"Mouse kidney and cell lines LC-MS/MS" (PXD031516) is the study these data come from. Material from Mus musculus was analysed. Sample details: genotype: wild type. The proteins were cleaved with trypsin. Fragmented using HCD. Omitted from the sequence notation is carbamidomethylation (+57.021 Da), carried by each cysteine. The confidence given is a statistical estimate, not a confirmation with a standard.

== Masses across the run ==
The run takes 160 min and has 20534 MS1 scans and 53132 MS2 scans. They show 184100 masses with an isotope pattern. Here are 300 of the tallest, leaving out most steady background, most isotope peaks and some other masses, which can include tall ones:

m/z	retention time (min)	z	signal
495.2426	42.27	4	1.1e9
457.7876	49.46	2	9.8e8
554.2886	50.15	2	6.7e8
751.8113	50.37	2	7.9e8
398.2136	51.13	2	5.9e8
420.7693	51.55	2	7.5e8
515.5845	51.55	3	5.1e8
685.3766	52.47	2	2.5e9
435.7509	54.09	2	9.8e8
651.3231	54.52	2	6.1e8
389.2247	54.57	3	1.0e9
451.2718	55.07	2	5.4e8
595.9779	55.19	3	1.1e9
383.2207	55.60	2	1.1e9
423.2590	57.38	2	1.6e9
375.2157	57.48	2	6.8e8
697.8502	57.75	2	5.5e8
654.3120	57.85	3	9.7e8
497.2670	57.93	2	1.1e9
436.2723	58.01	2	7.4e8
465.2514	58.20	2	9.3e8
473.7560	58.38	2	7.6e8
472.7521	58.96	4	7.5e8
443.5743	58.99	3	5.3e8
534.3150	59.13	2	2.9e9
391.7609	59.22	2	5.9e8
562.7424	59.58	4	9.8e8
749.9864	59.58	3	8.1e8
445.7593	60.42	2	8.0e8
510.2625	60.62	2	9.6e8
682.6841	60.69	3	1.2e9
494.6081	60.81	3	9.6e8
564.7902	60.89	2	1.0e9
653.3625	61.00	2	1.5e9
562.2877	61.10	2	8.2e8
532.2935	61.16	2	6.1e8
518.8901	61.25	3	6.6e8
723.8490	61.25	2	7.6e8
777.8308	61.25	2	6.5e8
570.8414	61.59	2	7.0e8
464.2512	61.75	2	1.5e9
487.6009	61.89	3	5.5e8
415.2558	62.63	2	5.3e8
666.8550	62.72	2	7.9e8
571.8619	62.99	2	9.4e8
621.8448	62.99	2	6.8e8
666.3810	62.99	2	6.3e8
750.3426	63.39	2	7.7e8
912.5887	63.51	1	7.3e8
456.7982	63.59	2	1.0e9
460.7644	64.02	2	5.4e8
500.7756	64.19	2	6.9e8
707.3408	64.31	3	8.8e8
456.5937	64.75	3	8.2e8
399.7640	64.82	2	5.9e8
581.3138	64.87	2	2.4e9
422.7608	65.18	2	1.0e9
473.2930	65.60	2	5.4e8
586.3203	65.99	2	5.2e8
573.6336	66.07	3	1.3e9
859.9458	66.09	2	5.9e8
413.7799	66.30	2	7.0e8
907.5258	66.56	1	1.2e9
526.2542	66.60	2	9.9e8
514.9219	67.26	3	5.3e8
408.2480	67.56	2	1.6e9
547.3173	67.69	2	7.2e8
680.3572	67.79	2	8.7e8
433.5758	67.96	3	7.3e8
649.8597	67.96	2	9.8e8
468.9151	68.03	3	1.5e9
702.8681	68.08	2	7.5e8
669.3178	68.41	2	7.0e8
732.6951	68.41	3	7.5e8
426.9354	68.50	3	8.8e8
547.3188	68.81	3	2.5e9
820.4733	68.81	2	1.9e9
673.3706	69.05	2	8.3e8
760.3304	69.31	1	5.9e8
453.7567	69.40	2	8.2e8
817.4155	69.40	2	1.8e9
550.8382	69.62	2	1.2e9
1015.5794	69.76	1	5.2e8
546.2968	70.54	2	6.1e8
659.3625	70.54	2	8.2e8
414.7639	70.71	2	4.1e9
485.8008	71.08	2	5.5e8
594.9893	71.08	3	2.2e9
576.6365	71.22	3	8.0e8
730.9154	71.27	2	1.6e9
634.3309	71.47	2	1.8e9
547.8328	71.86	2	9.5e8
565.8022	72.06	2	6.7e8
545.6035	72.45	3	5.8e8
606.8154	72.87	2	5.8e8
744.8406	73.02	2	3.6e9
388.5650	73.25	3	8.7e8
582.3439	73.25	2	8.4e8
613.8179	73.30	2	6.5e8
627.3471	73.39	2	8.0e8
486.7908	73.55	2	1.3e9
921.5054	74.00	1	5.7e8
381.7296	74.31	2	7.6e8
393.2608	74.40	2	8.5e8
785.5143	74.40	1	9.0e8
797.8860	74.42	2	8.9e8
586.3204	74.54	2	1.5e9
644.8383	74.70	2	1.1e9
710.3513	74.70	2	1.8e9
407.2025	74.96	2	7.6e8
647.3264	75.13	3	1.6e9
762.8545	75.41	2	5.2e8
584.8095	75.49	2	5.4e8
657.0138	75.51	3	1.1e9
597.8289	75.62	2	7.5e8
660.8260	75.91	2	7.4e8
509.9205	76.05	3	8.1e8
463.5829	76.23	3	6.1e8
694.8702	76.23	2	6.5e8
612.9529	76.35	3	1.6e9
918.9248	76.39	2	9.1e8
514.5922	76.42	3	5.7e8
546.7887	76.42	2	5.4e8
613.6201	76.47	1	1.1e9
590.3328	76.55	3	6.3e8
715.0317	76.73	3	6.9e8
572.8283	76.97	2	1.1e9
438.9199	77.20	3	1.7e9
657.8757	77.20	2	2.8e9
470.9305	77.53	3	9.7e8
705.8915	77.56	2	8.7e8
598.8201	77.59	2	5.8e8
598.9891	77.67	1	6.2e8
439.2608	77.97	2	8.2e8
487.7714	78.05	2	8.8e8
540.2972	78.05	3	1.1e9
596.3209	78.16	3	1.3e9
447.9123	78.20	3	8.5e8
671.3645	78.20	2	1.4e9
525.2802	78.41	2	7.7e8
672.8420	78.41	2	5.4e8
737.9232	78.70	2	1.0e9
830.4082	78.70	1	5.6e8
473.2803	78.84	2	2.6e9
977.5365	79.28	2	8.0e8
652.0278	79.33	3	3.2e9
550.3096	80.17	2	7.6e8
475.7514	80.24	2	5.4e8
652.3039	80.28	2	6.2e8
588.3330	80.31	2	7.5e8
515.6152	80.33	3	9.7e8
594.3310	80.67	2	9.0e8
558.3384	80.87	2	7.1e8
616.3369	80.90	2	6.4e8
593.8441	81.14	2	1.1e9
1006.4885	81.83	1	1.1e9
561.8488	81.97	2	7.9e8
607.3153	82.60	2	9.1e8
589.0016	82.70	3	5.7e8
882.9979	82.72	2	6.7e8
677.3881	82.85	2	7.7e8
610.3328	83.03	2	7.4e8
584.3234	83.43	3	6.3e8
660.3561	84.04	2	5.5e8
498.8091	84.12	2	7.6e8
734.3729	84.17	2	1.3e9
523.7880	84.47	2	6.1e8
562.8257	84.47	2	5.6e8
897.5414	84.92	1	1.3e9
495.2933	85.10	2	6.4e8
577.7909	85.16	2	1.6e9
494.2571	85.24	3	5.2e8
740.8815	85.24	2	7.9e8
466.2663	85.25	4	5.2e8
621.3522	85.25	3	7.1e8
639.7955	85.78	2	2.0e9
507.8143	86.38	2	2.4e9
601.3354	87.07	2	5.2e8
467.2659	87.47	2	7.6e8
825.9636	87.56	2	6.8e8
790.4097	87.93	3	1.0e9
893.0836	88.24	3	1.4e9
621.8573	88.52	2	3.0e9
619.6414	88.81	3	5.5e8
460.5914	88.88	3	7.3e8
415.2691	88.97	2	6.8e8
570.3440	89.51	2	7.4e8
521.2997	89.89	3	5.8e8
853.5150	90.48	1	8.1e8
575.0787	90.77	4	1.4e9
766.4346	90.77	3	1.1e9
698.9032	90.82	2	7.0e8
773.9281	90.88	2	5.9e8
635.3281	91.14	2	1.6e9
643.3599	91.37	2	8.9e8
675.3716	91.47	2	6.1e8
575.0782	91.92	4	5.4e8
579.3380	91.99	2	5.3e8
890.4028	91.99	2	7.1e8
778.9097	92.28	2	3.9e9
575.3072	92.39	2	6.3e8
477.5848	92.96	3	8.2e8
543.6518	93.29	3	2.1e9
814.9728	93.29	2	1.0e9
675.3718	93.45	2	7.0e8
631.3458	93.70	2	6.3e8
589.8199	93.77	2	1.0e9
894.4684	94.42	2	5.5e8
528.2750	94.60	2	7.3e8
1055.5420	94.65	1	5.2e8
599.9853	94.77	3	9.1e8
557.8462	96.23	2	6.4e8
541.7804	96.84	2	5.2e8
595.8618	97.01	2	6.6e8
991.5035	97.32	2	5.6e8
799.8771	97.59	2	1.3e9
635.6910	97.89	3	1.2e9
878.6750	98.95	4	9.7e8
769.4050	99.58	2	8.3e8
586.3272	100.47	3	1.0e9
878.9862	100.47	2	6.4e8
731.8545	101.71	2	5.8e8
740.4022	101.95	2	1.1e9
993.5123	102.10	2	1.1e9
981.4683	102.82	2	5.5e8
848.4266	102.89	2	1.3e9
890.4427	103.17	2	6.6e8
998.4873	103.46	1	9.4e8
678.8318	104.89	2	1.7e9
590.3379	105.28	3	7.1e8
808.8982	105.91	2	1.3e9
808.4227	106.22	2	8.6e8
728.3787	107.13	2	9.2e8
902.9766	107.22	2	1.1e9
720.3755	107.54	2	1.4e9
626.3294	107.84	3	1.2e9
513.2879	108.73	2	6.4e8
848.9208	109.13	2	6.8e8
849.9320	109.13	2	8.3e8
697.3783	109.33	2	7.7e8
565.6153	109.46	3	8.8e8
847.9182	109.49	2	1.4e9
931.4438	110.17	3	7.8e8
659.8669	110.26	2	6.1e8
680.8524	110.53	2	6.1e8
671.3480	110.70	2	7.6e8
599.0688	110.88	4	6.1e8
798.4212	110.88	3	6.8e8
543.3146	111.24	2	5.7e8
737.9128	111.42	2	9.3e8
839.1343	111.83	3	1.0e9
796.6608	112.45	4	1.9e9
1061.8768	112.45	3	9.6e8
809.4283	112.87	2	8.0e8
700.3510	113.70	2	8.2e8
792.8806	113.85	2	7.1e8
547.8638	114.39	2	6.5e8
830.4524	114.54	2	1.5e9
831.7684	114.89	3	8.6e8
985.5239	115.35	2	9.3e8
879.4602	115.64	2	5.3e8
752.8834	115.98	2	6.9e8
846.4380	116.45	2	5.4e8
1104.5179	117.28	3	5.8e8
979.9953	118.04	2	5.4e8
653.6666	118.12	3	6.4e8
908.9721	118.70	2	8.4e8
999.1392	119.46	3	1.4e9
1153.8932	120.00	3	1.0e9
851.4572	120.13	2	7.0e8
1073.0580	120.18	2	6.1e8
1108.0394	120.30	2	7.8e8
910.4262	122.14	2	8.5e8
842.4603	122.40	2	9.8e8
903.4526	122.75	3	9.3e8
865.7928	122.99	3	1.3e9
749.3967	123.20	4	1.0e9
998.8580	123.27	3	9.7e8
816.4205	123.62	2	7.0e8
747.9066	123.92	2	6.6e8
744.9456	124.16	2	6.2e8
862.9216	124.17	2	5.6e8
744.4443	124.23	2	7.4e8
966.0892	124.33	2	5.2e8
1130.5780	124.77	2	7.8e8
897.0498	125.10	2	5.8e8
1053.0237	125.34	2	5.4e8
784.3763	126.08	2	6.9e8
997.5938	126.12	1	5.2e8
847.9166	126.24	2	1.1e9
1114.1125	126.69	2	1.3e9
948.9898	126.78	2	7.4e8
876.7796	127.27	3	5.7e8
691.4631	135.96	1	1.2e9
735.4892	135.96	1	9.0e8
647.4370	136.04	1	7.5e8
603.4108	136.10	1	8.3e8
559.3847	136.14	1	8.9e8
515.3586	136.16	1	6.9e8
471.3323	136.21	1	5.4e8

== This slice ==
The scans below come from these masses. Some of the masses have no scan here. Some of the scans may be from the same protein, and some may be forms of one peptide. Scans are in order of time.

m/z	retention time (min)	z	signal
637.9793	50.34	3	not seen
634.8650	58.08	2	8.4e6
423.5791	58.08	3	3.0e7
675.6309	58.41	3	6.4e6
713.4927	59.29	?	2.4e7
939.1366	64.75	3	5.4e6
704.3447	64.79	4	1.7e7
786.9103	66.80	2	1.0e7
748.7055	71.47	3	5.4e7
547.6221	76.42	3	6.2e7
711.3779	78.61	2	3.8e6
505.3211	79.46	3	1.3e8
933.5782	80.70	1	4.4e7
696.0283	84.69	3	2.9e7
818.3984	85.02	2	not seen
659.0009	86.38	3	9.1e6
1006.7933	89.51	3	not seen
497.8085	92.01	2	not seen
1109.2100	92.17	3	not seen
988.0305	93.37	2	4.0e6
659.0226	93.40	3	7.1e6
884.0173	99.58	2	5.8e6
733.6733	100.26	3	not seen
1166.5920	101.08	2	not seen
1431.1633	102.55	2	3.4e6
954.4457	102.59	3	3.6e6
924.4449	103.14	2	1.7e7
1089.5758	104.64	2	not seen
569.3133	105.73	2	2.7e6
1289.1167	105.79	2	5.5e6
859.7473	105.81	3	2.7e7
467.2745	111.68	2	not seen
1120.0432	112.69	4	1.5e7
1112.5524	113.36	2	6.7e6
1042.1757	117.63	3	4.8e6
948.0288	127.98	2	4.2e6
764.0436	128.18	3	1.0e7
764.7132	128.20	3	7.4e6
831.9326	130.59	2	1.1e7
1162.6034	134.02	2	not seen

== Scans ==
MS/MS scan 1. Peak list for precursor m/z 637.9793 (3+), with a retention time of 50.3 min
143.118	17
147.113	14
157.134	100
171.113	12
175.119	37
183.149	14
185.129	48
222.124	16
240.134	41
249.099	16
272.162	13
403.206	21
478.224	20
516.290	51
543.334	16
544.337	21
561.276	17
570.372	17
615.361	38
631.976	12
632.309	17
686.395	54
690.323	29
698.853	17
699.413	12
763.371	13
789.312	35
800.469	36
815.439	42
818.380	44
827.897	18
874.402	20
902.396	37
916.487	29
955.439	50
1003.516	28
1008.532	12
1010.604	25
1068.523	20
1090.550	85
Possible peptides: {"EKEESLQLHQEAWER": "firm"}
From: Regulator of nonsense transcripts 2 (Upf2, A2AT37)
Assignments: 955.44 = y7 | 818.38 = y6 | 240.13 = b2-H2O | 175.12 = y1 | 690.32 = y5 | 478.22 = y7(2+) | 1068.52 = y8 | 827.90 = y13(2+) | 561.28 = y4 | 698.85 = y11(2+) | 632.31 = p-NH3(3+) | 763.37 = y12(2+) | 631.98 = p-H2O(3+)

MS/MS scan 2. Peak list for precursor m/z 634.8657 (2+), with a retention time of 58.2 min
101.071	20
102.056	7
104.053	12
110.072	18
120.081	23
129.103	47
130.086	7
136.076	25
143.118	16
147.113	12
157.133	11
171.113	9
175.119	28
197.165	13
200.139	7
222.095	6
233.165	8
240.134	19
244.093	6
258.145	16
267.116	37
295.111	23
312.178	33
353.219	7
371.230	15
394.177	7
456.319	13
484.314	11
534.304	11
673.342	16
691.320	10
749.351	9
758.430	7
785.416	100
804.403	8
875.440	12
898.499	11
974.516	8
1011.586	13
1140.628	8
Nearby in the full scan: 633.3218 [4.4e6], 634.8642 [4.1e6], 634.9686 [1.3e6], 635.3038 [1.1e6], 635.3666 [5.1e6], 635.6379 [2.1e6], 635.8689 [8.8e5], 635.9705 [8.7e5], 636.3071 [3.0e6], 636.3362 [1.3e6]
Possible peptides: {"KELIPAEEALR": "firm"}
From: Plectin (Plec, Q9QXS1)
Assignments: 785.42 = y7 | 175.12 = y1 | 240.13 = b2-H2O | 258.15 = b2 | 371.23 = b3 | 1011.59 = y9 | 456.32 = a4 | 484.31 = b4 | 898.50 = y8 | 1140.63 = y10 | 353.22 = b3-H2O | 102.06 = imm E

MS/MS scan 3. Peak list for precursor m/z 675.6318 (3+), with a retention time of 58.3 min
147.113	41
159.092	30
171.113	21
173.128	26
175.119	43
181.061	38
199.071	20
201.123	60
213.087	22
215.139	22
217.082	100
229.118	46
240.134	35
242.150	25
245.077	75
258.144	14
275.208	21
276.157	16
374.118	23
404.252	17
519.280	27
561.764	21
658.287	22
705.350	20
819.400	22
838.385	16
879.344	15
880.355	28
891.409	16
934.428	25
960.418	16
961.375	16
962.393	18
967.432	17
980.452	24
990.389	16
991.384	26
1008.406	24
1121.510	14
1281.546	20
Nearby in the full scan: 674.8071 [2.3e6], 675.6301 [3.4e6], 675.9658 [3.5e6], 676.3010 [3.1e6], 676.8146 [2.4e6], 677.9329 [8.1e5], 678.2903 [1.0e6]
Possible peptides: {"DEELEKDTMDNWDEKK": "firm"}
From: Zinc finger CCCH domain-containing protein 15 (Zc3h15, Q3TIV5)
Assignments: 217.08 = a2 | 245.08 = b2 | 147.11 = y1 | 159.09 = imm W | 519.28 = y4 | 934.43 = y7 | 374.12 = b3 | 819.40 = y6 | 275.21 = y2 | 705.35 = y5 | 1281.55 = y10 | 404.25 = y3 | 960.42 = b8

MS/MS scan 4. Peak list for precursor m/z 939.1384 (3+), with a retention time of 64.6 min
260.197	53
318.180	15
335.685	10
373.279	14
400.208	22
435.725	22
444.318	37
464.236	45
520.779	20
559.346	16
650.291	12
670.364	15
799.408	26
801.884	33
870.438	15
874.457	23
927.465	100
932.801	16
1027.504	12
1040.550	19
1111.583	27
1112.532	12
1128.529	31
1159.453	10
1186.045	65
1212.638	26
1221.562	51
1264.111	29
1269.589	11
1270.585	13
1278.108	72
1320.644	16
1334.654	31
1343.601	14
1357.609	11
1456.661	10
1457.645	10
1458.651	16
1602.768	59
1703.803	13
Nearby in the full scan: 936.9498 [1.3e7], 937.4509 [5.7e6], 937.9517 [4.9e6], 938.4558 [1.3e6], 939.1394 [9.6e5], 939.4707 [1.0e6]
Possible peptides: {"RAAAASAAEAGIATPGTEGERDSDDALLK with an M+1 precursor": "good"}
From: a variant or close relative of 26S proteasome non-ATPase regulatory subunit 4 (Psmd4, O35226)
Assignments: 927.47 = b11 | 1278.11 = b27(2+) | 1186.05 = b25(2+) | 1602.77 = y15 | 260.20 = y2 | 1221.56 = b26(2+) | 464.24 = b11(2+) | 444.32 = y4 | 801.88 = y15(2+) | 1334.65 = b28(2+) | 1128.53 = b24(2+) | 1111.58 = b13 | 799.41 = b9 | 1212.64 = b14 | 435.73 = b10(2+) | 400.21 = b9(2+) | 520.78 = b12(2+) | 1040.55 = b12 | 1320.64 = y28-H2O(2+) | 932.80 = p-H2O(3+) | 559.35 = y5 | 670.36 = b8 | 870.44 = b10 | 373.28 = y3 | 1703.80 = y16 | 1027.50 = b22(2+) | 1269.59 = b27-NH3(2+) | 335.69 = b8(2+)

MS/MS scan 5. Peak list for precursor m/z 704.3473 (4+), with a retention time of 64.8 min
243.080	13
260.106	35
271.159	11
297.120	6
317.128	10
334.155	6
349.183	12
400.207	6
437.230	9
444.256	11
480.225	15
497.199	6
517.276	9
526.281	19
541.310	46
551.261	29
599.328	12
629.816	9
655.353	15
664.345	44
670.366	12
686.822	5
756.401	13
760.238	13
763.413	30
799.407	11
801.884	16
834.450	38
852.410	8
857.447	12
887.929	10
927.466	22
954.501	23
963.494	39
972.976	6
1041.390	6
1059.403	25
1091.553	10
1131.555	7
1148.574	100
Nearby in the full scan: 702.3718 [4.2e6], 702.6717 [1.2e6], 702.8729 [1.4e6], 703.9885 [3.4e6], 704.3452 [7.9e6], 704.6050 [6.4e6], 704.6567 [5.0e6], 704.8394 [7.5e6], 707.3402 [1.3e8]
Possible peptides: {"RAAAASAAEAGIATPGTEGERDSDDALLK": "good"}
From: a variant or close relative of 26S proteasome non-ATPase regulatory subunit 4 (Psmd4, O35226)
Assignments: 927.47 = b11 | 801.88 = y15(2+) | 655.35 = b15(2+) | 599.33 = b7 | 670.37 = b8 | 799.41 = b9 | 887.93 = y17(2+) | 852.41 = y16(2+) | 400.21 = b9(2+) | 972.98 = y19(2+)

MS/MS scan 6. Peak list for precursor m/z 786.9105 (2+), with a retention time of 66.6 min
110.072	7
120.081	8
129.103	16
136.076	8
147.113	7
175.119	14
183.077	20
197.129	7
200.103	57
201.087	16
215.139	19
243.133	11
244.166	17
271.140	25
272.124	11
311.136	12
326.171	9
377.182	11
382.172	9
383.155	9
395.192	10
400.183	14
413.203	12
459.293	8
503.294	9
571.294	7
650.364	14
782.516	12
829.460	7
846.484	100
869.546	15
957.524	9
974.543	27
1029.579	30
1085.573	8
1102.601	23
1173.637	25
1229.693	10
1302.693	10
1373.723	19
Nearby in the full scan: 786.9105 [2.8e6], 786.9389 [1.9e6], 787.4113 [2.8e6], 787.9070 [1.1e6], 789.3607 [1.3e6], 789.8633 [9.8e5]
Possible peptides: {"AQAEAQQPVFNTLR": "firm"}
From: Plectin (Plec, Q9QXS1)
Assignments: 846.48 = y7 | 200.10 = b2 | 974.54 = y8 | 1173.64 = y10 | 271.14 = b3 | 1102.60 = y9 | 183.08 = b2-NH3 | 215.14 = internal TL | 1373.72 = y12 | 201.09 = internal AE | 650.36 = y5 | 400.18 = b4 | 175.12 = y1 | 272.12 = internal AEA | 1302.69 = y11 | 383.16 = b4-NH3 | 382.17 = b4-H2O | 957.52 = y8-NH3 | 503.29 = y4 | 120.08 = imm F | 1085.57 = y9-NH3 | 197.13 = internal PV | 829.46 = y7-NH3

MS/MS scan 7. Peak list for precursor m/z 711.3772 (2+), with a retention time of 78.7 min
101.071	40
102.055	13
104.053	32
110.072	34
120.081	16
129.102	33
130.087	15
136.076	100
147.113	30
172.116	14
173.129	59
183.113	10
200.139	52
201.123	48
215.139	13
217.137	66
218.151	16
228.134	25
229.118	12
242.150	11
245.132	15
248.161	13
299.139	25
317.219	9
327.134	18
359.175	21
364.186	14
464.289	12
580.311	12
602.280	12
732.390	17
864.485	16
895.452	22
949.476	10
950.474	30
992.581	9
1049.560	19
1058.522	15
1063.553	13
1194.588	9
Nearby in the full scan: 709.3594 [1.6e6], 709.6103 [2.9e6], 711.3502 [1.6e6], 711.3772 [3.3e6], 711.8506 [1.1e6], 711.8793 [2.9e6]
Possible peptides: {"MLQGQSAELFVAK": "firm"}
From: U3 small nucleolar RNA-associated protein 6 homolog (Utp6, Q8VCY6)
Assignments: 217.14 = a2 | 200.14 = y2-H2O | 201.12 = y2-NH3 | 101.07 = imm Q | 129.10 = y1-H2O | 104.05 = imm M | 147.11 = y1 | 1049.56 = y10 | 218.15 = y2 | 864.49 = y8 | 120.08 = imm F | 130.09 = y1-NH3 | 245.13 = b2 | 102.06 = imm E | 580.31 = y11-H2O(2+) | 464.29 = y4 | 317.22 = y3

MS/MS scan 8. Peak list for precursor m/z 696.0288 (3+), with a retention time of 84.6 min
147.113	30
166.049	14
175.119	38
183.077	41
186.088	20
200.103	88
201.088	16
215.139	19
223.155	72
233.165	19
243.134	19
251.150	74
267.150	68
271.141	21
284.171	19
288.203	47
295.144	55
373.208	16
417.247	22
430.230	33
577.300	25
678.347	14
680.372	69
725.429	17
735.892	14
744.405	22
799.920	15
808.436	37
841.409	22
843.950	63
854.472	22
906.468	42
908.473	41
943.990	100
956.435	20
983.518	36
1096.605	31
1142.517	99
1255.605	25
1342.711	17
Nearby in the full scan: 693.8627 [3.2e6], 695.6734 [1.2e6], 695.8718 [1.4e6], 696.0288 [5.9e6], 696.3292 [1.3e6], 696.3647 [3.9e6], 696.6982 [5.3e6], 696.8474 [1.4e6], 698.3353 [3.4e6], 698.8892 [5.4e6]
Against scan 6, this peptide measures about 513.26 Da heavier. Recurring here: that scan's b2, b3 and y1.
Possible peptides: {"AQAEAQQPVFNTLRDELR": "firm"}
From: Plectin (Plec, Q9QXS1)
Assignments: 943.99 = y16(2+) | 200.10 = b2 | 680.37 = y11(2+) | 843.95 = y14(2+) | 288.20 = y2 | 908.47 = y15(2+) | 183.08 = b2-NH3 | 175.12 = y1 | 808.44 = y13(2+) | 744.41 = y12(2+) | 417.25 = y3 | 271.14 = b3 | 215.14 = internal TL | 243.13 = internal EL | 1342.71 = y11-NH3 | 201.09 = internal AE | 799.92 = y13-NH3(2+) | 735.89 = y12-NH3(2+)
Further peaks fit a co-eluting peptide: HLWDYTFGPEK, charge 2, m/z 696.83; its peaks: 147.11 = y1 | 251.15 = b2 | 373.21 = y3 | 430.23 = y4 | 577.30 = y5 | 678.35 = y6 | 841.41 = y7 | 956.44 = y8 | 1142.52 = y9 | 1255.61 = y10

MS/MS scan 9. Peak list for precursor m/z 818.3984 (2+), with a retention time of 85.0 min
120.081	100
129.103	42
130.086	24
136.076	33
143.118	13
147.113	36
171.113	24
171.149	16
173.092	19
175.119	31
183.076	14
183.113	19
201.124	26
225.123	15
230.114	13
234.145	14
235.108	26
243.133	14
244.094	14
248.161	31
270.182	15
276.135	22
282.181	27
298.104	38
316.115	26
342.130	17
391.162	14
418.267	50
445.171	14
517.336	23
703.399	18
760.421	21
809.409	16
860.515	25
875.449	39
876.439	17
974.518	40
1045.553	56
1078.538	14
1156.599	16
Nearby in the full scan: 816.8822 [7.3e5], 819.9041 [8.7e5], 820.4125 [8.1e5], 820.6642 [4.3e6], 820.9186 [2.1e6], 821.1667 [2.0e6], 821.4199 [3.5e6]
Possible peptides: {"EADFQAVDNEVGLTK": "firm"}
From: STE20-like serine/threonine-protein kinase (Slk, O54988)
Assignments: 120.08 = imm F | 1045.55 = y10 | 418.27 = y4 | 129.10 = y1-H2O | 974.52 = y9 | 875.45 = y8 | 298.10 = b3-H2O | 147.11 = y1 | 248.16 = y2 | 316.12 = b3 | 130.09 = y1-NH3 | 171.11 = internal AV | 517.34 = y5 | 276.14 = internal FQ | 760.42 = y7 | 173.09 = a2 | 270.18 = internal VGL | 244.09 = internal NE | 183.08 = b2-H2O | 445.17 = b4-H2O | 391.16 = internal DFQ | 143.12 = internal AV-CO

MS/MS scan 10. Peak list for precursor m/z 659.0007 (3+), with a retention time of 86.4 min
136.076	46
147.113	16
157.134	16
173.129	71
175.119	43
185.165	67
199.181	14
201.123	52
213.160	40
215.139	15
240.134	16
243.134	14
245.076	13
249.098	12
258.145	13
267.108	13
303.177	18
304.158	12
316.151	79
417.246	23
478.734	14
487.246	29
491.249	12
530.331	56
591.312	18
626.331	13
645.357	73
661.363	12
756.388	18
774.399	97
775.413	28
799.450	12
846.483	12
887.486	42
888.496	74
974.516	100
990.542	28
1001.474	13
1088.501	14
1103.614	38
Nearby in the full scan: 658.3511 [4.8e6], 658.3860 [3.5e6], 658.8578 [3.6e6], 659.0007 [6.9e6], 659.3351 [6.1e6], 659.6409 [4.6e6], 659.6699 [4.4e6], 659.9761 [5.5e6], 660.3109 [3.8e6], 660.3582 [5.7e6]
Possible peptides: {"KEEKEDEISLEDLIER": "firm"}
From: Zinc finger CCCH domain-containing protein 15 (Zc3h15, Q3TIV5)
Assignments: 974.52 = y8 | 774.40 = y6 | 645.36 = y5 | 173.13 = internal IS-CO | 530.33 = y4 | 201.12 = internal IS | 175.12 = y1 | 887.49 = y7 | 417.25 = y3 | 756.39 = y6-H2O | 240.13 = b2-H2O | 215.14 = internal EI-CO | 1088.50 = b9 | 243.13 = internal EI | 258.15 = b2 | 245.08 = internal ED | 1001.47 = b8

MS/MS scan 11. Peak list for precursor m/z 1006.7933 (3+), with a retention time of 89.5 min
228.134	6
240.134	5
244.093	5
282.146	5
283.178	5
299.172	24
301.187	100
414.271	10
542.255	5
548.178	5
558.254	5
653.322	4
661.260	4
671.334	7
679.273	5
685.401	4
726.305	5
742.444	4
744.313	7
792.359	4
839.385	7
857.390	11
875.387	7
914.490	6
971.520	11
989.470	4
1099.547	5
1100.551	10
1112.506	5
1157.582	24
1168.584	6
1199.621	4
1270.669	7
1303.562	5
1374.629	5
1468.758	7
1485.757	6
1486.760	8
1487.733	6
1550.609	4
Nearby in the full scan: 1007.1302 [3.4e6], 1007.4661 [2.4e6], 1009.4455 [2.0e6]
Possible peptides: {"NALNEEDMEKESCPTLGEGGDTGGLIPGK": "good"}
From: HEAT repeat-containing protein 5B (Heatr5b, Q8C547)
Assignments: 301.19 = y3 | 1157.58 = y13 | 299.17 = b3 | 971.52 = y11 | 414.27 = y4 | 1100.55 = y12 | 1270.67 = y14 | 1468.76 = y16 | 228.13 = internal LN | 914.49 = y10 | 1303.56 = b11 | 283.18 = y3-H2O | 282.15 = b3-NH3 | 542.26 = b5 | 244.09 = internal NE | 1550.61 = b13 | 742.44 = y8

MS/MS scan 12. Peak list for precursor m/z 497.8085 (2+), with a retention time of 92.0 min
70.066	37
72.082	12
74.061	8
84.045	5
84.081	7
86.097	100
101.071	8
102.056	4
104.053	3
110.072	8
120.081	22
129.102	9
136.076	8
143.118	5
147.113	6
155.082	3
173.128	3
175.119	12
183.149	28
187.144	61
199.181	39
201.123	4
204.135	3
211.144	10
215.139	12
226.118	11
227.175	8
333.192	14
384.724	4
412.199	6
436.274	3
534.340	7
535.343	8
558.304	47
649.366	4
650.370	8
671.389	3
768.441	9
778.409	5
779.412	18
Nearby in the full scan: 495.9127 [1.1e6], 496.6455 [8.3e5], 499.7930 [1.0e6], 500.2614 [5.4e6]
Possible peptides: {"IIPLPQWK": "firm"}
From: SAGA-associated factor 29 (Sgf29, Q9DA08)
Assignments: 86.10 = imm L/I | 558.30 = y4 | 199.18 = a2 | 70.07 = imm P | 183.15 = internal IP-CO | 333.19 = y2 | 226.12 = internal PQ | 211.14 = internal IP | 768.44 = y6 | 129.10 = y1-H2O | 101.07 = imm Q | 227.18 = b2 | 84.08 = imm K-NH3 | 412.20 = internal PQW | 147.11 = y1 | 84.05 = imm Q-NH3 | 384.72 = y6(2+) | 671.39 = y5

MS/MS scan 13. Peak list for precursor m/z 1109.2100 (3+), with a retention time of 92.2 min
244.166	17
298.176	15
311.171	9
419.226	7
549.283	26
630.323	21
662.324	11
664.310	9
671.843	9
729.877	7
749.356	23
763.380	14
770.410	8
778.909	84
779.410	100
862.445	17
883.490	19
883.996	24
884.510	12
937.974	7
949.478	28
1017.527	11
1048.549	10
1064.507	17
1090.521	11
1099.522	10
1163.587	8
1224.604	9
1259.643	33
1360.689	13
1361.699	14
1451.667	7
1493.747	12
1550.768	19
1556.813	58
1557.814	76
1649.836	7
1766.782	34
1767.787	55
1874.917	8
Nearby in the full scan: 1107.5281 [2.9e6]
Possible peptides: {"FLSGTSPHGTNQHSPQVGPTATQAMQEFLTR": "tentative"}
From: Dual E2 ubiquitin-conjugating enzyme/E3 ubiquitin-protein ligase BIRC6 (Birc6, O88738), if the peptide is right
Assignments: 1550.77 = y14 | 1493.75 = y13 | 1099.52 = b11 | 1224.60 = y10 | 937.97 = y17(2+) | 1451.67 = b14 | 1649.84 = y15

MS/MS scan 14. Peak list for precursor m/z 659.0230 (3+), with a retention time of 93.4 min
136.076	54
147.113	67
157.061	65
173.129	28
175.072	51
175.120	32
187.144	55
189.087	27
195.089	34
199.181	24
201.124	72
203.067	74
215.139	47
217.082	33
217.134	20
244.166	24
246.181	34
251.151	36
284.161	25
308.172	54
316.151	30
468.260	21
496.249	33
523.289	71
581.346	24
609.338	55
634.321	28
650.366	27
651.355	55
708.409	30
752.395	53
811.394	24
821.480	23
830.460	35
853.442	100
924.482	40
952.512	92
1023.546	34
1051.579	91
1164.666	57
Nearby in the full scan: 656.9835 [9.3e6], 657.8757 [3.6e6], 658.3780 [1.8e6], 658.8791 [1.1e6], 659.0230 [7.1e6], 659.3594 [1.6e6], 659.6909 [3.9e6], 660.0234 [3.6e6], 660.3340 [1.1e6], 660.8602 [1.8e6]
Possible peptides: {"SDISTLGHLVVTTQGGYVK": "firm"}
From: Dual E2 ubiquitin-conjugating enzyme/E3 ubiquitin-protein ligase BIRC6 (Birc6, O88738)
Assignments: 853.44 = y8 | 952.51 = y9 | 1051.58 = y10 | 203.07 = b2 | 201.12 = internal IS | 523.29 = y5 | 147.11 = y1 | 1164.67 = y11 | 187.14 = internal TL-CO | 136.08 = imm Y | 308.17 = internal LGH | 752.40 = y7 | 175.07 = a2 | 215.14 = internal TL | 924.48 = b9 | 251.15 = internal HL | 830.46 = y16(2+) | 195.09 = internal GH | 246.18 = y2 | 1023.55 = b10 | 316.15 = b3 | 634.32 = y6-NH3 | 173.13 = internal IS-CO | 189.09 = internal ST | 811.39 = b8

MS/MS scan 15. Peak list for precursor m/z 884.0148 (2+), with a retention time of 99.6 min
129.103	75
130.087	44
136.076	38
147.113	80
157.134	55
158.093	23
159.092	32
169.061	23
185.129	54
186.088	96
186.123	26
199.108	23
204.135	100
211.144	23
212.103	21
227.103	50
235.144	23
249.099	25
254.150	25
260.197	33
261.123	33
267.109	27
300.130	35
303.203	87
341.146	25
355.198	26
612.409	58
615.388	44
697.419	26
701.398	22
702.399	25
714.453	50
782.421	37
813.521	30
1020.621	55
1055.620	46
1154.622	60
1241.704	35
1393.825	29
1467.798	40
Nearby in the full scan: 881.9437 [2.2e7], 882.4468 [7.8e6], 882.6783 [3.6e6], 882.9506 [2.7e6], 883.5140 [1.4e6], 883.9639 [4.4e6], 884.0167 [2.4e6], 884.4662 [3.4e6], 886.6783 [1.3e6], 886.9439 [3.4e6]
Possible peptides: {"ALSTPYIHSLAPLVVGK with an M+1 precursor": "good"}
From: HEAT repeat-containing protein 5B (Heatr5b, Q8C547)
Assignments: 204.14 = y2 | 303.20 = y3 | 147.11 = y1 | 129.10 = y1-H2O | 1154.62 = b11 | 612.41 = y6 | 1020.62 = y10 | 157.13 = a2 | 185.13 = b2 | 130.09 = y1-NH3 | 136.08 = imm Y | 261.12 = internal PY | 1393.83 = y13 | 355.20 = b4-H2O | 697.42 = y13(2+) | 186.12 = y2-H2O | 254.15 = b3-H2O | 211.14 = internal PL | 199.11 = internal TP

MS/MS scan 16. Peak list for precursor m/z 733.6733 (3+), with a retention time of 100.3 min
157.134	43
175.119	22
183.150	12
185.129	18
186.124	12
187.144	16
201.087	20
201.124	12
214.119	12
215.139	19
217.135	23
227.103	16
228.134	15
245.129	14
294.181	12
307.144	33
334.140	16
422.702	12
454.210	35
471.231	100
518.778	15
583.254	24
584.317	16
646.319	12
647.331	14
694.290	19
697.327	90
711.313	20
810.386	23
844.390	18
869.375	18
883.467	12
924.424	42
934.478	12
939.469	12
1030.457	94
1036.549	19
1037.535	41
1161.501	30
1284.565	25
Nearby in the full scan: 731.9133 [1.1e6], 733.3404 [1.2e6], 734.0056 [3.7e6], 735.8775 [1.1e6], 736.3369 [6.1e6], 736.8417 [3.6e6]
Possible peptides: {"RQADPEFADMINVQEFCK with an M+1 precursor": "firm"}
From: Kinesin-like protein KIF23 (Kif23, E9Q5G3)
Assignments: 471.23 = b4 | 1030.46 = b9 | 697.33 = b6 | 924.42 = y7 | 454.21 = y3 | 307.14 = y2 | 1161.50 = b10 | 583.25 = y4 | 810.39 = y6 | 711.31 = y5 | 694.29 = y5-NH3 | 844.39 = b7 | 227.10 = internal PE | 334.14 = internal FAD | 228.13 = internal IN | 422.70 = b7(2+) | 214.12 = internal NV | 186.12 = internal NV-CO

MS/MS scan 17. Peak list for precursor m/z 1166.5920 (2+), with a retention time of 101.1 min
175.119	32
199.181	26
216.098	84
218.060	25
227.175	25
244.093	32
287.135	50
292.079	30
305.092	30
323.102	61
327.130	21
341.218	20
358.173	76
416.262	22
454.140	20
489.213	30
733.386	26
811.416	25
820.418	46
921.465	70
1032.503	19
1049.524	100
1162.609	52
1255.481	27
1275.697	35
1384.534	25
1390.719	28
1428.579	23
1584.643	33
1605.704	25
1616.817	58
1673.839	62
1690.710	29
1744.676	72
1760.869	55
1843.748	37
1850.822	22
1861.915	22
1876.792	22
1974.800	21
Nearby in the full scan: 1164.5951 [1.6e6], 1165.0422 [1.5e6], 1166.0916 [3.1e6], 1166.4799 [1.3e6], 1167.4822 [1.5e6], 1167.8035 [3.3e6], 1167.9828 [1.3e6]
Possible peptides: {"LLNETSGPEDLIQTSSTEQLR with an M+1 precursor": "firm"}
From: Dual E2 ubiquitin-conjugating enzyme/E3 ubiquitin-protein ligase BIRC6 (Birc6, O88738)
Assignments: 1049.52 = y9 | 216.10 = internal NE-CO | 921.47 = y8 | 1673.84 = y15 | 1616.82 = y14 | 1760.87 = y16 | 1162.61 = y10 | 820.42 = y7 | 1275.70 = y11 | 175.12 = y1 | 244.09 = internal NE | 1390.72 = y12 | 733.39 = y6 | 199.18 = a2 | 227.18 = b2 | 1861.92 = y17 | 416.26 = y3 | 341.22 = b3 | 1032.50 = y9-NH3

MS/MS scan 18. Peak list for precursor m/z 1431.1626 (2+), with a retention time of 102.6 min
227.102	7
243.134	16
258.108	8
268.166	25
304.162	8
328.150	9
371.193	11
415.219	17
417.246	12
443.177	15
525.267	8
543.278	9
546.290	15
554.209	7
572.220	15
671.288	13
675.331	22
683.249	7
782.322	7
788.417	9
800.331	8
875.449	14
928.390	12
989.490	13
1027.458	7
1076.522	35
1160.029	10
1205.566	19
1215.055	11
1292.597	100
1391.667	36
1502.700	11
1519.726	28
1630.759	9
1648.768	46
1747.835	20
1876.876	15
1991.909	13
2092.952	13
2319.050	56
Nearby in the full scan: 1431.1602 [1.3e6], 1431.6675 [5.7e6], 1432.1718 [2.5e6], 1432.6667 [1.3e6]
Possible peptides: {"ATLEQPETDEVEQVSESNSIEELER": "firm"}
From: STE20-like serine/threonine-protein kinase (Slk, O54988)
Assignments: 1292.60 = y11 | 2319.05 = y20 | 1648.77 = y14 | 1391.67 = y12 | 1076.52 = y9 | 1519.73 = y13 | 268.17 = b3-H2O | 675.33 = y5 | 1747.84 = y15 | 1205.57 = y10 | 415.22 = b4 | 243.13 = internal LE | 572.22 = internal PETDE | 546.29 = y4 | 1876.88 = y16 | 443.18 = internal PETD | 875.45 = y7 | 2092.95 = y18 | 671.29 = internal PETDEV | 989.49 = y8 | 1991.91 = y17 | 417.25 = y3 | 371.19 = internal LEQ | 1215.06 = y21-H2O(2+) | 1502.70 = y13-NH3 | 1160.03 = y20(2+) | 328.15 = internal PET | 1630.76 = y14-H2O | 788.42 = y6 | 543.28 = b5 | 304.16 = y2 | 258.11 = internal EQ | 525.27 = b5-H2O | 227.10 = internal PE

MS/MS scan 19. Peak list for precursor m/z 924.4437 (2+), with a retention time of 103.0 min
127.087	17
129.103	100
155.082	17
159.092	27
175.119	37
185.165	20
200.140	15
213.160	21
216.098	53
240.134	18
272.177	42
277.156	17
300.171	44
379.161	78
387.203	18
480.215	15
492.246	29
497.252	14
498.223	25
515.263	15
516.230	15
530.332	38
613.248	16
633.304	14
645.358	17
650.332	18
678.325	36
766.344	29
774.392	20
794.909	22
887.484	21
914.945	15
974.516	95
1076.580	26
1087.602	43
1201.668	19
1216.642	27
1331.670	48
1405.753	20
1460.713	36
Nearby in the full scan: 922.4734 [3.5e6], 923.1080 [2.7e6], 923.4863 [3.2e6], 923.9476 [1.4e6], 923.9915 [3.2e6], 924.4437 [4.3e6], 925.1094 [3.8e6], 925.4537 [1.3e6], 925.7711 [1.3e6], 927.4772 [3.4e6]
Possible peptides: {"EEKEDEISLEDLIER with an M+1 precursor": "good"}
From: Zinc finger CCCH domain-containing protein 15 (Zc3h15, Q3TIV5)
Assignments: 974.52 = y8 | 1331.67 = y11 | 1087.60 = y9 | 530.33 = y4 | 175.12 = y1 | 1460.71 = y12 | 1216.64 = y10 | 498.22 = b4-H2O | 794.91 = y13(2+) | 887.48 = y7 | 645.36 = y5 | 613.25 = b5-H2O | 914.95 = p-H2O(2+) | 516.23 = b4

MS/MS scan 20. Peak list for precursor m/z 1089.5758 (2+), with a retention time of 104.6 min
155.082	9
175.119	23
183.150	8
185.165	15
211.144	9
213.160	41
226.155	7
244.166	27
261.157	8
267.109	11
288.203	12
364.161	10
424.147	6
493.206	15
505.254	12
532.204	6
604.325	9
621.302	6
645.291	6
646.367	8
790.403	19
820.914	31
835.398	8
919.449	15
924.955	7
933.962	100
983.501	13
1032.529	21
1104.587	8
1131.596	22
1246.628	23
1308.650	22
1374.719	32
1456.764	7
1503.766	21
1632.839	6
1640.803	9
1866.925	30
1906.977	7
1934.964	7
Possible peptides: {"VLVPEHEKDVLEWVACVR": "firm"}
From: Prolyl endopeptidase (Prep, Q9QUR6)
Assignments: 933.96 = y15(2+) | 213.16 = b2 | 1374.72 = y11 | 820.91 = y13(2+) | 1866.93 = y15 | 1246.63 = y10 | 175.12 = y1 | 1131.60 = y9 | 1032.53 = y8 | 1503.77 = y12 | 790.40 = y6 | 185.17 = a2 | 493.21 = internal PEHE | 919.45 = y7 | 983.50 = y16(2+) | 505.25 = y4 | 267.11 = internal EH | 364.16 = internal PEH | 604.33 = y5 | 924.96 = y15-H2O(2+) | 621.30 = internal PEHEK

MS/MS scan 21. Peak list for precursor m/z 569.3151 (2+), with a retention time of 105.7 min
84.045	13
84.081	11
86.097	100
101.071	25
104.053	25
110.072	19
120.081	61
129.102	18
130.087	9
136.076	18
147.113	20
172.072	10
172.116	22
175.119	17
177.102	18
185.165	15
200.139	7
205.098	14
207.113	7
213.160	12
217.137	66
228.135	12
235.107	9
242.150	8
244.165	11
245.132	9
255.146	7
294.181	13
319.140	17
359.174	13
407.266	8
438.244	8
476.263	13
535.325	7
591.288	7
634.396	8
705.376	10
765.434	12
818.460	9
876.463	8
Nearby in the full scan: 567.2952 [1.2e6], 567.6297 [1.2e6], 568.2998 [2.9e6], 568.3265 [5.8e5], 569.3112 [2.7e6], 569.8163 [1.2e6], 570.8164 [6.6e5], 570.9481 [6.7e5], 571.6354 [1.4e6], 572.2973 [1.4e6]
Possible peptides: {"MLQMVQLFK": "firm"}
From: SEC14 domain and spectrin repeat-containing protein 1 (Sestd1, Q80UK0)
Assignments: 86.10 = imm L/I | 217.14 = a2 | 120.08 = imm F | 101.07 = imm Q | 104.05 = imm M | 147.11 = y1 | 129.10 = y1-H2O | 359.17 = internal QMV | 84.05 = imm Q-NH3 | 294.18 = y2 | 765.43 = y6 | 228.14 = internal VQ | 84.08 = imm K-NH3 | 130.09 = y1-NH3 | 245.13 = b2 | 242.15 = internal LQ | 407.27 = y3 | 876.46 = y7-NH3 | 634.40 = y5 | 535.33 = y4 | 200.14 = internal VQ-CO

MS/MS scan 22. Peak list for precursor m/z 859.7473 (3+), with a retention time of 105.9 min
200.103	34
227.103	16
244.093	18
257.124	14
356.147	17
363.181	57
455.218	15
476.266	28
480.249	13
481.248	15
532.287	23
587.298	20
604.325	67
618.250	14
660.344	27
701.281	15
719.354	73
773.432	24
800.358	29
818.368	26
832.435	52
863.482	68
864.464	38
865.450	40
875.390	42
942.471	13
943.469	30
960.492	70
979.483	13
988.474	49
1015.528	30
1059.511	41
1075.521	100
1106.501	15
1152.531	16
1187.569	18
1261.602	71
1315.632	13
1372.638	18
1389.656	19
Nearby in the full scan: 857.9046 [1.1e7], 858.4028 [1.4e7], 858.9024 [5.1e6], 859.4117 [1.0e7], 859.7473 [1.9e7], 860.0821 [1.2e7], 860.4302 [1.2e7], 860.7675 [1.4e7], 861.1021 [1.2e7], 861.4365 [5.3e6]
Possible peptides: {"YTEHSTVGLAQQWDQLDQLGMR with an M+1 precursor": "good"}
Assignments: 1075.52 = y9 | 719.35 = y6 | 1261.60 = y10 | 960.49 = y8 | 604.33 = y5 | 363.18 = y3 | 832.44 = y7 | 988.47 = b9 | 875.39 = b8 | 1059.51 = b10 | 200.10 = internal AQ | 943.47 = y8-NH3 | 800.36 = b7-H2O | 476.27 = y4 | 818.37 = b7 | 587.30 = y5-NH3 | 1389.66 = y11 | 1187.57 = b11 | 1372.64 = y11-NH3 | 244.09 = internal DQ | 257.12 = internal QQ | 618.25 = b5 | 1315.63 = b12

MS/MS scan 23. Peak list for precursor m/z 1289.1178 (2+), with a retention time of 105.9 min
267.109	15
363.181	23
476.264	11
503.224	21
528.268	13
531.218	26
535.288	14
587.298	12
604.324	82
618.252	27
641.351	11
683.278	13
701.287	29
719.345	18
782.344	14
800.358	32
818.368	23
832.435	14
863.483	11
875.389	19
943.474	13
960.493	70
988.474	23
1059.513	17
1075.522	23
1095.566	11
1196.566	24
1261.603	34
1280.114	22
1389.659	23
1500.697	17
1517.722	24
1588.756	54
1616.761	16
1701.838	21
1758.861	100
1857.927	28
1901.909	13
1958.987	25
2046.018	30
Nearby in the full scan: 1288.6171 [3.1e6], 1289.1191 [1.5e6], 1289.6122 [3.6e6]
Possible peptides: {"YTEHSTVGLAQQWDQLDQLGMR with an M+1 precursor": "good"}
Assignments: 1758.86 = y15 | 604.32 = y5 | 960.49 = y8 | 1588.76 = y13 | 1261.60 = y10 | 800.36 = b7-H2O | 2046.02 = y18 | 701.29 = b6-H2O | 1857.93 = y16 | 618.25 = b5 | 531.22 = b4 | 1958.99 = y17 | 1517.72 = y12 | 1075.52 = y9 | 363.18 = y3 | 1389.66 = y11 | 818.37 = b7 | 988.47 = b9 | 1701.84 = y14 | 503.22 = a4 | 875.39 = b8 | 719.35 = y6 | 1059.51 = b10 | 1500.70 = y12-NH3 | 267.11 = internal EH | 832.44 = y7 | 943.47 = y8-NH3 | 587.30 = y5-NH3 | 476.26 = y4

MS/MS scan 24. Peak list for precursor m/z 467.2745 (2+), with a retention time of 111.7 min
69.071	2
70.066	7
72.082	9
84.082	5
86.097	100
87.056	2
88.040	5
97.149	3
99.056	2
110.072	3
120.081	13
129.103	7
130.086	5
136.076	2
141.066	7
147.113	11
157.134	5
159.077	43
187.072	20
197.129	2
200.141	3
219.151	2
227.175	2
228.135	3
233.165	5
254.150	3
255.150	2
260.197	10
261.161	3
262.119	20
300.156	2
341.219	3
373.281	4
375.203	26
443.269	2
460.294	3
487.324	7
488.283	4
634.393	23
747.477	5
Possible peptides: {"DAIFNLLK": "firm"}
From: Condensin-2 complex subunit D3 (Ncapd3, Q6ZQK0)
Assignments: 86.10 = imm L/I | 159.08 = a2 | 375.20 = internal IFN | 634.39 = y5 | 262.12 = internal FN | 187.07 = b2 | 120.08 = imm F | 147.11 = y1 | 260.20 = y2 | 487.32 = y4 | 129.10 = y1-H2O | 130.09 = y1-NH3 | 84.08 = imm K-NH3 | 747.48 = y6 | 88.04 = a1 | 233.17 = internal IF-CO | 373.28 = y3 | 228.14 = internal NL | 341.22 = internal NLL | 200.14 = internal NL-CO | 261.16 = internal IF | 300.16 = b3 | 87.06 = imm N | 227.18 = internal LL

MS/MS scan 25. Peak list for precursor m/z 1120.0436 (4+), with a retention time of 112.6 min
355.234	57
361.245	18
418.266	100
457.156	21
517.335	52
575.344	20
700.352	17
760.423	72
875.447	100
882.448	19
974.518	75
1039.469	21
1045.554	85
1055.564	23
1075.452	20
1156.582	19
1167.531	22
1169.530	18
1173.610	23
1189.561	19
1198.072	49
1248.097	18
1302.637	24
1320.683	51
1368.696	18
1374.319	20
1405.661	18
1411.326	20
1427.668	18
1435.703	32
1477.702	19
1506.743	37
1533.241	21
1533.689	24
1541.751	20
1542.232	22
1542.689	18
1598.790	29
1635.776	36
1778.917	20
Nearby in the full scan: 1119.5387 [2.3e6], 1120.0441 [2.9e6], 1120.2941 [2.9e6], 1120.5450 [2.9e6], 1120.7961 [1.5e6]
Possible peptides: {"LIQSEEINDTHIQTMDLVSQETGEKEADFQAVDNEVGLTK with an M+2 precursor": "good"}
From: STE20-like serine/threonine-protein kinase (Slk, O54988)
Assignments: 875.45 = y8 | 418.27 = y4 | 1045.55 = y10 | 974.52 = y9 | 760.42 = y7 | 355.23 = b3 | 517.34 = y5 | 1320.68 = y12 | 1198.07 = y22(2+) | 1506.74 = y14 | 1635.78 = y15 | 1435.70 = y13 | 1173.61 = y11 | 1374.32 = y37(3+) | 1156.58 = y11-NH3 | 1189.56 = y22-NH3(2+) | 1477.70 = y27(2+) | 882.45 = y16(2+) | 361.25 = y3 | 700.35 = b6

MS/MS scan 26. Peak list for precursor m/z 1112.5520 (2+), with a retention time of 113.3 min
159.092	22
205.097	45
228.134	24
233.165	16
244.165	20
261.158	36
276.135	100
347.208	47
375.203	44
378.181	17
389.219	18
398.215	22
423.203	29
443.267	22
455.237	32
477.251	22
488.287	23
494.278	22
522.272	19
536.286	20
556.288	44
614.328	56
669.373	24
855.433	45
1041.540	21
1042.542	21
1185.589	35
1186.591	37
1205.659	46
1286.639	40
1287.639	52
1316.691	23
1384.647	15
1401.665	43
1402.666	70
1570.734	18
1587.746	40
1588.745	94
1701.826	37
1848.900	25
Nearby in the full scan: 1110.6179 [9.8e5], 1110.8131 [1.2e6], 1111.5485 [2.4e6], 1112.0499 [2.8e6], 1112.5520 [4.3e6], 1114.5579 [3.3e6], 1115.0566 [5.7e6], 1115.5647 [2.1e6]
Possible peptides: {"CTNSEVTVQPSPYLSFGLPK": "tentative"}
From: Translation initiation factor eIF2 assembly protein (Cdc123, Q8CII2), if the peptide is right
Assignments: 1205.66 = y11 | 1316.69 = y12-NH3 | 244.17 = y2

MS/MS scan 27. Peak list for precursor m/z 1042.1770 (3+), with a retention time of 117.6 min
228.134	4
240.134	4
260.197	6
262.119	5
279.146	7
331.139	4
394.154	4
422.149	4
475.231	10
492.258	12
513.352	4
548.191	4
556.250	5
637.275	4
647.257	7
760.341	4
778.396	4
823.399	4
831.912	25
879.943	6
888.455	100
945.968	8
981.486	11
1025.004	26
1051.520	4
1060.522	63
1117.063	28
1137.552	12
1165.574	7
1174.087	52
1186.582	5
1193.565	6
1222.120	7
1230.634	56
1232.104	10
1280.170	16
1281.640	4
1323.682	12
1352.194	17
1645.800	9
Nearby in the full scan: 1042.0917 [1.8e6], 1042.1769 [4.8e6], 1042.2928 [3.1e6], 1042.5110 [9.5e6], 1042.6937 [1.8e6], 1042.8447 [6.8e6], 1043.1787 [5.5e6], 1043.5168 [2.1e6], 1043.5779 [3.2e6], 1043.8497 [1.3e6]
Possible peptides: {"FGGCGSVLNIASADLPNTGRPFQCIPGYR": "firm"}
From: tRNA-specific adenosine deaminase 2 (Adat2, Q6P6J0)
Assignments: 888.46 = y15(2+) | 1060.52 = y19(2+) | 1230.63 = y22(2+) | 1174.09 = y21(2+) | 1117.06 = y20(2+) | 1025.00 = y18(2+) | 831.91 = y14(2+) | 1352.19 = y25(2+) | 1280.17 = y23(2+) | 492.26 = y4 | 1137.55 = y9 | 1323.68 = y24(2+) | 981.49 = y17(2+) | 475.23 = y4-NH3 | 1645.80 = y14-NH3 | 945.97 = y16(2+) | 1165.57 = y21-NH3(2+) | 647.26 = b7-H2O | 1222.12 = y22-NH3(2+) | 879.94 = y15-NH3(2+) | 262.12 = b3 | 548.19 = b6-H2O | 1051.52 = y19-H2O(2+) | 228.13 = internal LN | 394.15 = a4 | 422.15 = b4 | 760.34 = b8-H2O | 823.40 = y14-NH3(2+)

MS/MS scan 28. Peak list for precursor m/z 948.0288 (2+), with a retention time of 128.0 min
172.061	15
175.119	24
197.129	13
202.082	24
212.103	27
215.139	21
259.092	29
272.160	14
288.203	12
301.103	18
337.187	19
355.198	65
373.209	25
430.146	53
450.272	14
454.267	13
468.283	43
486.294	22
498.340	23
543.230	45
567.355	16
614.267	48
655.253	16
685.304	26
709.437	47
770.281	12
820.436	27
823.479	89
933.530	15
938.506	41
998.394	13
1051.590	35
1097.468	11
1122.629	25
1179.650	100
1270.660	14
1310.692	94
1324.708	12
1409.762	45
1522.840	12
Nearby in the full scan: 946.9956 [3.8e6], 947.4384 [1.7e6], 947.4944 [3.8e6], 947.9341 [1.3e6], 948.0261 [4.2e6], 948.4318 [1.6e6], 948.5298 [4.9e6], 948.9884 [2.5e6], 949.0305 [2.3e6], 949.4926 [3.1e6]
Possible peptides: {"SALTLVMGALDNPNPILR": "firm"}
From: HEAT repeat-containing protein 5B (Heatr5b, Q8C547)
Assignments: 1179.65 = y11 | 1310.69 = y12 | 823.48 = y7 | 355.20 = b4-H2O | 709.44 = y6 | 1409.76 = y13 | 468.28 = b5-H2O | 938.51 = y8 | 1051.59 = y9 | 212.10 = internal NP | 1122.63 = y10 | 373.21 = b4 | 175.12 = y1 | 498.34 = y4 | 486.29 = b5 | 215.14 = internal LT | 567.36 = b6-H2O | 272.16 = b3 | 197.13 = internal LT-H2O | 1522.84 = y14 | 288.20 = y2

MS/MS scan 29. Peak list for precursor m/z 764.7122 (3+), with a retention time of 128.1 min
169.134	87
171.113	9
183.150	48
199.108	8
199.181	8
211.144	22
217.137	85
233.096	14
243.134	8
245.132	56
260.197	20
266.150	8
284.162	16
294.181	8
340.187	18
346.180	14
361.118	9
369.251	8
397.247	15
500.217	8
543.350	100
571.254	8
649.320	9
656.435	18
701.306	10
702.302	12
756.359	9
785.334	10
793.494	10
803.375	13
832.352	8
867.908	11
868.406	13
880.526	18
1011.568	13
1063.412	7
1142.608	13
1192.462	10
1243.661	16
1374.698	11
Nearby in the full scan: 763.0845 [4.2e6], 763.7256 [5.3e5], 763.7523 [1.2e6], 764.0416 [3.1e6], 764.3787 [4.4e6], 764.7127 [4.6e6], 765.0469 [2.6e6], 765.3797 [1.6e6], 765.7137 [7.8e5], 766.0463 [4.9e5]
Possible peptides: {"LMTPIECAMTMMSHIPSVIK with an M+2 precursor": "firm"}
From: HEAT repeat-containing protein 5B (Heatr5b, Q8C547)
Assignments: 543.35 = y5 | 217.14 = a2 | 245.13 = b2 | 183.15 = internal PI-CO | 211.14 = internal PI | 260.20 = y2 | 340.19 = internal PIE | 880.53 = y8 | 656.44 = y6 | 284.16 = internal PSV | 1243.66 = y11 | 397.25 = y7(2+) | 346.18 = b3 | 233.10 = internal MT | 1011.57 = y9 | 1142.61 = y10 | 868.41 = y15(2+)+i | 867.91 = y15(2+) | 1374.70 = y12 | 793.49 = y7 | 171.11 = internal TP-CO | 361.12 = internal ECA | 571.25 = internal PIECA | 266.15 = internal PSV-H2O | 243.13 = internal IE | 199.11 = internal TP | 500.22 = internal PIEC

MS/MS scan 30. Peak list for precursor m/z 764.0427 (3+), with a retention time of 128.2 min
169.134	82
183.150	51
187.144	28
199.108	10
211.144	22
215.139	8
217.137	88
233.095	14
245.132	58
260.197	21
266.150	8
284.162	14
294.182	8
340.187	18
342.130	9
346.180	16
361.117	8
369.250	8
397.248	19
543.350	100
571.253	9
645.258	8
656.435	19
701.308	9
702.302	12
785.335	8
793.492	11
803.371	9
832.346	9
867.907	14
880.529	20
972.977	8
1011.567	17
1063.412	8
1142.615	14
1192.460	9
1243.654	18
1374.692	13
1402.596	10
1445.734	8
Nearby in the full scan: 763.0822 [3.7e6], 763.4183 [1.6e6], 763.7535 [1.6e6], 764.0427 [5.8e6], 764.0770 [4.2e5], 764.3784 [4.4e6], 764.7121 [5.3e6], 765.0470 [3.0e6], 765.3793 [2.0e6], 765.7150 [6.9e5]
Possible peptides: {"LMTPIECAMTMMSHIPSVIK": "firm"}
From: HEAT repeat-containing protein 5B (Heatr5b, Q8C547)
Assignments: 543.35 = y5 | 217.14 = a2 | 245.13 = b2 | 183.15 = internal PI-CO | 211.14 = internal PI | 260.20 = y2 | 880.53 = y8 | 397.25 = y7(2+) | 656.44 = y6 | 340.19 = internal PIE | 1243.65 = y11 | 1011.57 = y9 | 346.18 = b3 | 233.10 = internal MT | 1142.62 = y10 | 867.91 = y15(2+) | 284.16 = internal PSV | 1374.69 = y12 | 793.49 = y7 | 199.11 = internal TP | 571.25 = internal PIECA | 266.15 = internal PSV-H2O | 361.12 = internal ECA | 215.14 = y4-NH3(2+) | 972.98 = y17(2+) | 1445.73 = y13

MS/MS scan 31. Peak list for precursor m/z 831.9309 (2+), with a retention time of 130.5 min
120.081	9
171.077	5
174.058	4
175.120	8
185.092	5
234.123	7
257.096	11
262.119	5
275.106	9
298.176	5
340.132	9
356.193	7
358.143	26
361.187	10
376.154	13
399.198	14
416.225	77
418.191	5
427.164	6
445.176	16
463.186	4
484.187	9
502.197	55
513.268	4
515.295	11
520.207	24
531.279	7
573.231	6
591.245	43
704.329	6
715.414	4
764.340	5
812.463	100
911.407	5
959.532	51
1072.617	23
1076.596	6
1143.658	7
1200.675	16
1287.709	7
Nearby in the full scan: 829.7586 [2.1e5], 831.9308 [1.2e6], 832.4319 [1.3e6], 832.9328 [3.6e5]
Possible peptides: {"[Acetyl]-MTTSGALFPSLVPGSR": "firm"}
From: Proteasomal ubiquitin receptor ADRM1 (Adrm1, Q9JKV1)
Assignments: 812.46 = y8 | 416.23 = y4 | 502.20 = b5-H2O | 959.53 = y9 | 591.25 = b6 | 358.14 = b3-H2O | 520.21 = b5 | 1072.62 = y10 | 445.18 = b4-H2O | 1200.68 = y12 | 399.20 = y4-NH3 | 376.15 = b3 | 515.30 = y5 | 257.10 = b2-H2O | 120.08 = imm F | 275.11 = b2 | 175.12 = y1 | 1287.71 = y13 | 1143.66 = y11 | 573.23 = b6-H2O | 704.33 = b7 | 185.09 = internal PS | 298.18 = internal PSL | 463.19 = b4 | 174.06 = b1 | 715.41 = y7

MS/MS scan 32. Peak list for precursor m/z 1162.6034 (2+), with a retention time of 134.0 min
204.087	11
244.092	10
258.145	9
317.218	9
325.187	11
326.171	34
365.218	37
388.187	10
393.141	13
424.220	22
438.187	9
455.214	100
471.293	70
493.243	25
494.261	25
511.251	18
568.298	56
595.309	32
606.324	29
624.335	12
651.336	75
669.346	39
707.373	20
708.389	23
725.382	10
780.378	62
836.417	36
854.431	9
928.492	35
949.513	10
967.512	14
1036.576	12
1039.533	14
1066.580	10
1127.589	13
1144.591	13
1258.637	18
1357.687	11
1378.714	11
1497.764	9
Possible peptides: {"[Gln->pyro-Glu]-QALQSLTELVMAQPTCVPVQK": "firm"}
From: Condensin-2 complex subunit D3 (Ncapd3, Q6ZQK0)
Assignments: 471.29 = y4 | 836.42 = b8-H2O | 928.49 = y8 | 606.32 = b6-H2O | 493.24 = b5-H2O | 424.22 = b4 | 707.37 = b7-H2O | 511.25 = b5 | 1258.64 = y11 | 967.51 = b9 | 1039.53 = y9-NH3 | 1127.59 = y10 | 624.34 = b6 | 325.19 = internal PVQ | 1357.69 = y12 | 1378.71 = b13-H2O | 725.38 = b7 | 1066.58 = b10 | 854.43 = b8 | 258.15 = y2-NH3

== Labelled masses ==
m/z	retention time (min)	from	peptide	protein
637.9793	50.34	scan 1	EKEESLQLHQEAWER	Upf2
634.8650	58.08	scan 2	KELIPAEEALR	Plec
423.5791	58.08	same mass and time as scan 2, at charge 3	KELIPAEEALR	Plec
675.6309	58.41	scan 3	DEELEKDTMDNWDEKK	Zc3h15
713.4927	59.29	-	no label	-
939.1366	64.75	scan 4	RAAAASAAEAGIATPGTEGERDSDDALLK with an M+1 precursor	a variant or close relative of Psmd4
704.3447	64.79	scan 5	RAAAASAAEAGIATPGTEGERDSDDALLK	a variant or close relative of Psmd4
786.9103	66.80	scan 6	AQAEAQQPVFNTLR	Plec
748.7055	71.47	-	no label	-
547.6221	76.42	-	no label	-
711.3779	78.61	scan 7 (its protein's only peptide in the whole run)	MLQGQSAELFVAK	Utp6 (rests on one peptide)
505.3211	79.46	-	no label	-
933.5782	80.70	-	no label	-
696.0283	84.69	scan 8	AQAEAQQPVFNTLRDELR	Plec
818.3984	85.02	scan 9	EADFQAVDNEVGLTK	Slk
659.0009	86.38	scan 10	KEEKEDEISLEDLIER	Zc3h15
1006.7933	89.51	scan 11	NALNEEDMEKESCPTLGEGGDTGGLIPGK	Heatr5b
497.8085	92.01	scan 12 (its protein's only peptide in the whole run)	IIPLPQWK	Sgf29 (rests on one peptide)
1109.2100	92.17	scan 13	FLSGTSPHGTNQHSPQVGPTATQAMQEFLTR (uncertain)	Birc6, if the peptide is right
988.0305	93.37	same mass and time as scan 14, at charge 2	SDISTLGHLVVTTQGGYVK	Birc6
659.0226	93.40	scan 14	SDISTLGHLVVTTQGGYVK	Birc6
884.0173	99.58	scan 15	ALSTPYIHSLAPLVVGK with an M+1 precursor	Heatr5b
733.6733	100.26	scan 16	RQADPEFADMINVQEFCK with an M+1 precursor	Kif23
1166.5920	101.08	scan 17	LLNETSGPEDLIQTSSTEQLR with an M+1 precursor	Birc6
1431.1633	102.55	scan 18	ATLEQPETDEVEQVSESNSIEELER	Slk
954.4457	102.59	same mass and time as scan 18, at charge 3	ATLEQPETDEVEQVSESNSIEELER	Slk
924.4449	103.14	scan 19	EEKEDEISLEDLIER with an M+1 precursor	Zc3h15
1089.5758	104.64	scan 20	VLVPEHEKDVLEWVACVR	Prep
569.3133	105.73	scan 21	MLQMVQLFK	Sestd1
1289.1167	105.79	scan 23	YTEHSTVGLAQQWDQLDQLGMR with an M+1 precursor	-
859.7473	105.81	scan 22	YTEHSTVGLAQQWDQLDQLGMR with an M+1 precursor	-
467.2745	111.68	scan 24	DAIFNLLK	Ncapd3
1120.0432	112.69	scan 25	LIQSEEINDTHIQTMDLVSQETGEKEADFQAVDNEVGLTK with an M+2 precursor	Slk
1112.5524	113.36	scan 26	CTNSEVTVQPSPYLSFGLPK (uncertain)	Cdc123, if the peptide is right
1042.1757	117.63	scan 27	FGGCGSVLNIASADLPNTGRPFQCIPGYR	Adat2
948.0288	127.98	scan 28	SALTLVMGALDNPNPILR	Heatr5b
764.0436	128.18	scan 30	LMTPIECAMTMMSHIPSVIK	Heatr5b
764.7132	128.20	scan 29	LMTPIECAMTMMSHIPSVIK with an M+2 precursor	Heatr5b
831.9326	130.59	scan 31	[Acetyl]-MTTSGALFPSLVPGSR	Adrm1
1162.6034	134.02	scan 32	[Gln->pyro-Glu]-QALQSLTELVMAQPTCVPVQK	Ncapd3

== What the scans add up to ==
- Scans 2, 6 and 8: 3 peptides of Plectin (Plec, Q9QXS1). These scans cover residues 1282-1299 and 3932-3942 of its 4691 residues.
- Scans 3, 10 and 19: 3 peptides of Zinc finger CCCH domain-containing protein 15 (Zc3h15, Q3TIV5). These scans cover residues 142-157 and 223-238 of its 426 residues.
- Scans 9, 18 and 25: 3 peptides of STE20-like serine/threonine-protein kinase (Slk, O54988). These scans cover residues 481-520 and 629-653 of its 1233 residues.
- Scans 11, 15, 28, 29 and 30: 4 peptides of HEAT repeat-containing protein 5B (Heatr5b, Q8C547). These scans cover residues 637-656, 852-869, 1681-1709 and 1917-1933 of its 2070 residues.
- Scans 14 and 17: 2 peptides of Dual E2 ubiquitin-conjugating enzyme/E3 ubiquitin-protein ligase BIRC6 (Birc6, O88738). These scans cover residues 899-917 and 2018-2038 of its 4882 residues. Scan 13 may belong here too.
- Scans 24 and 32: 2 peptides of Condensin-2 complex subunit D3 (Ncapd3, Q6ZQK0). These scans cover residues 215-222 and 593-613 of its 1506 residues.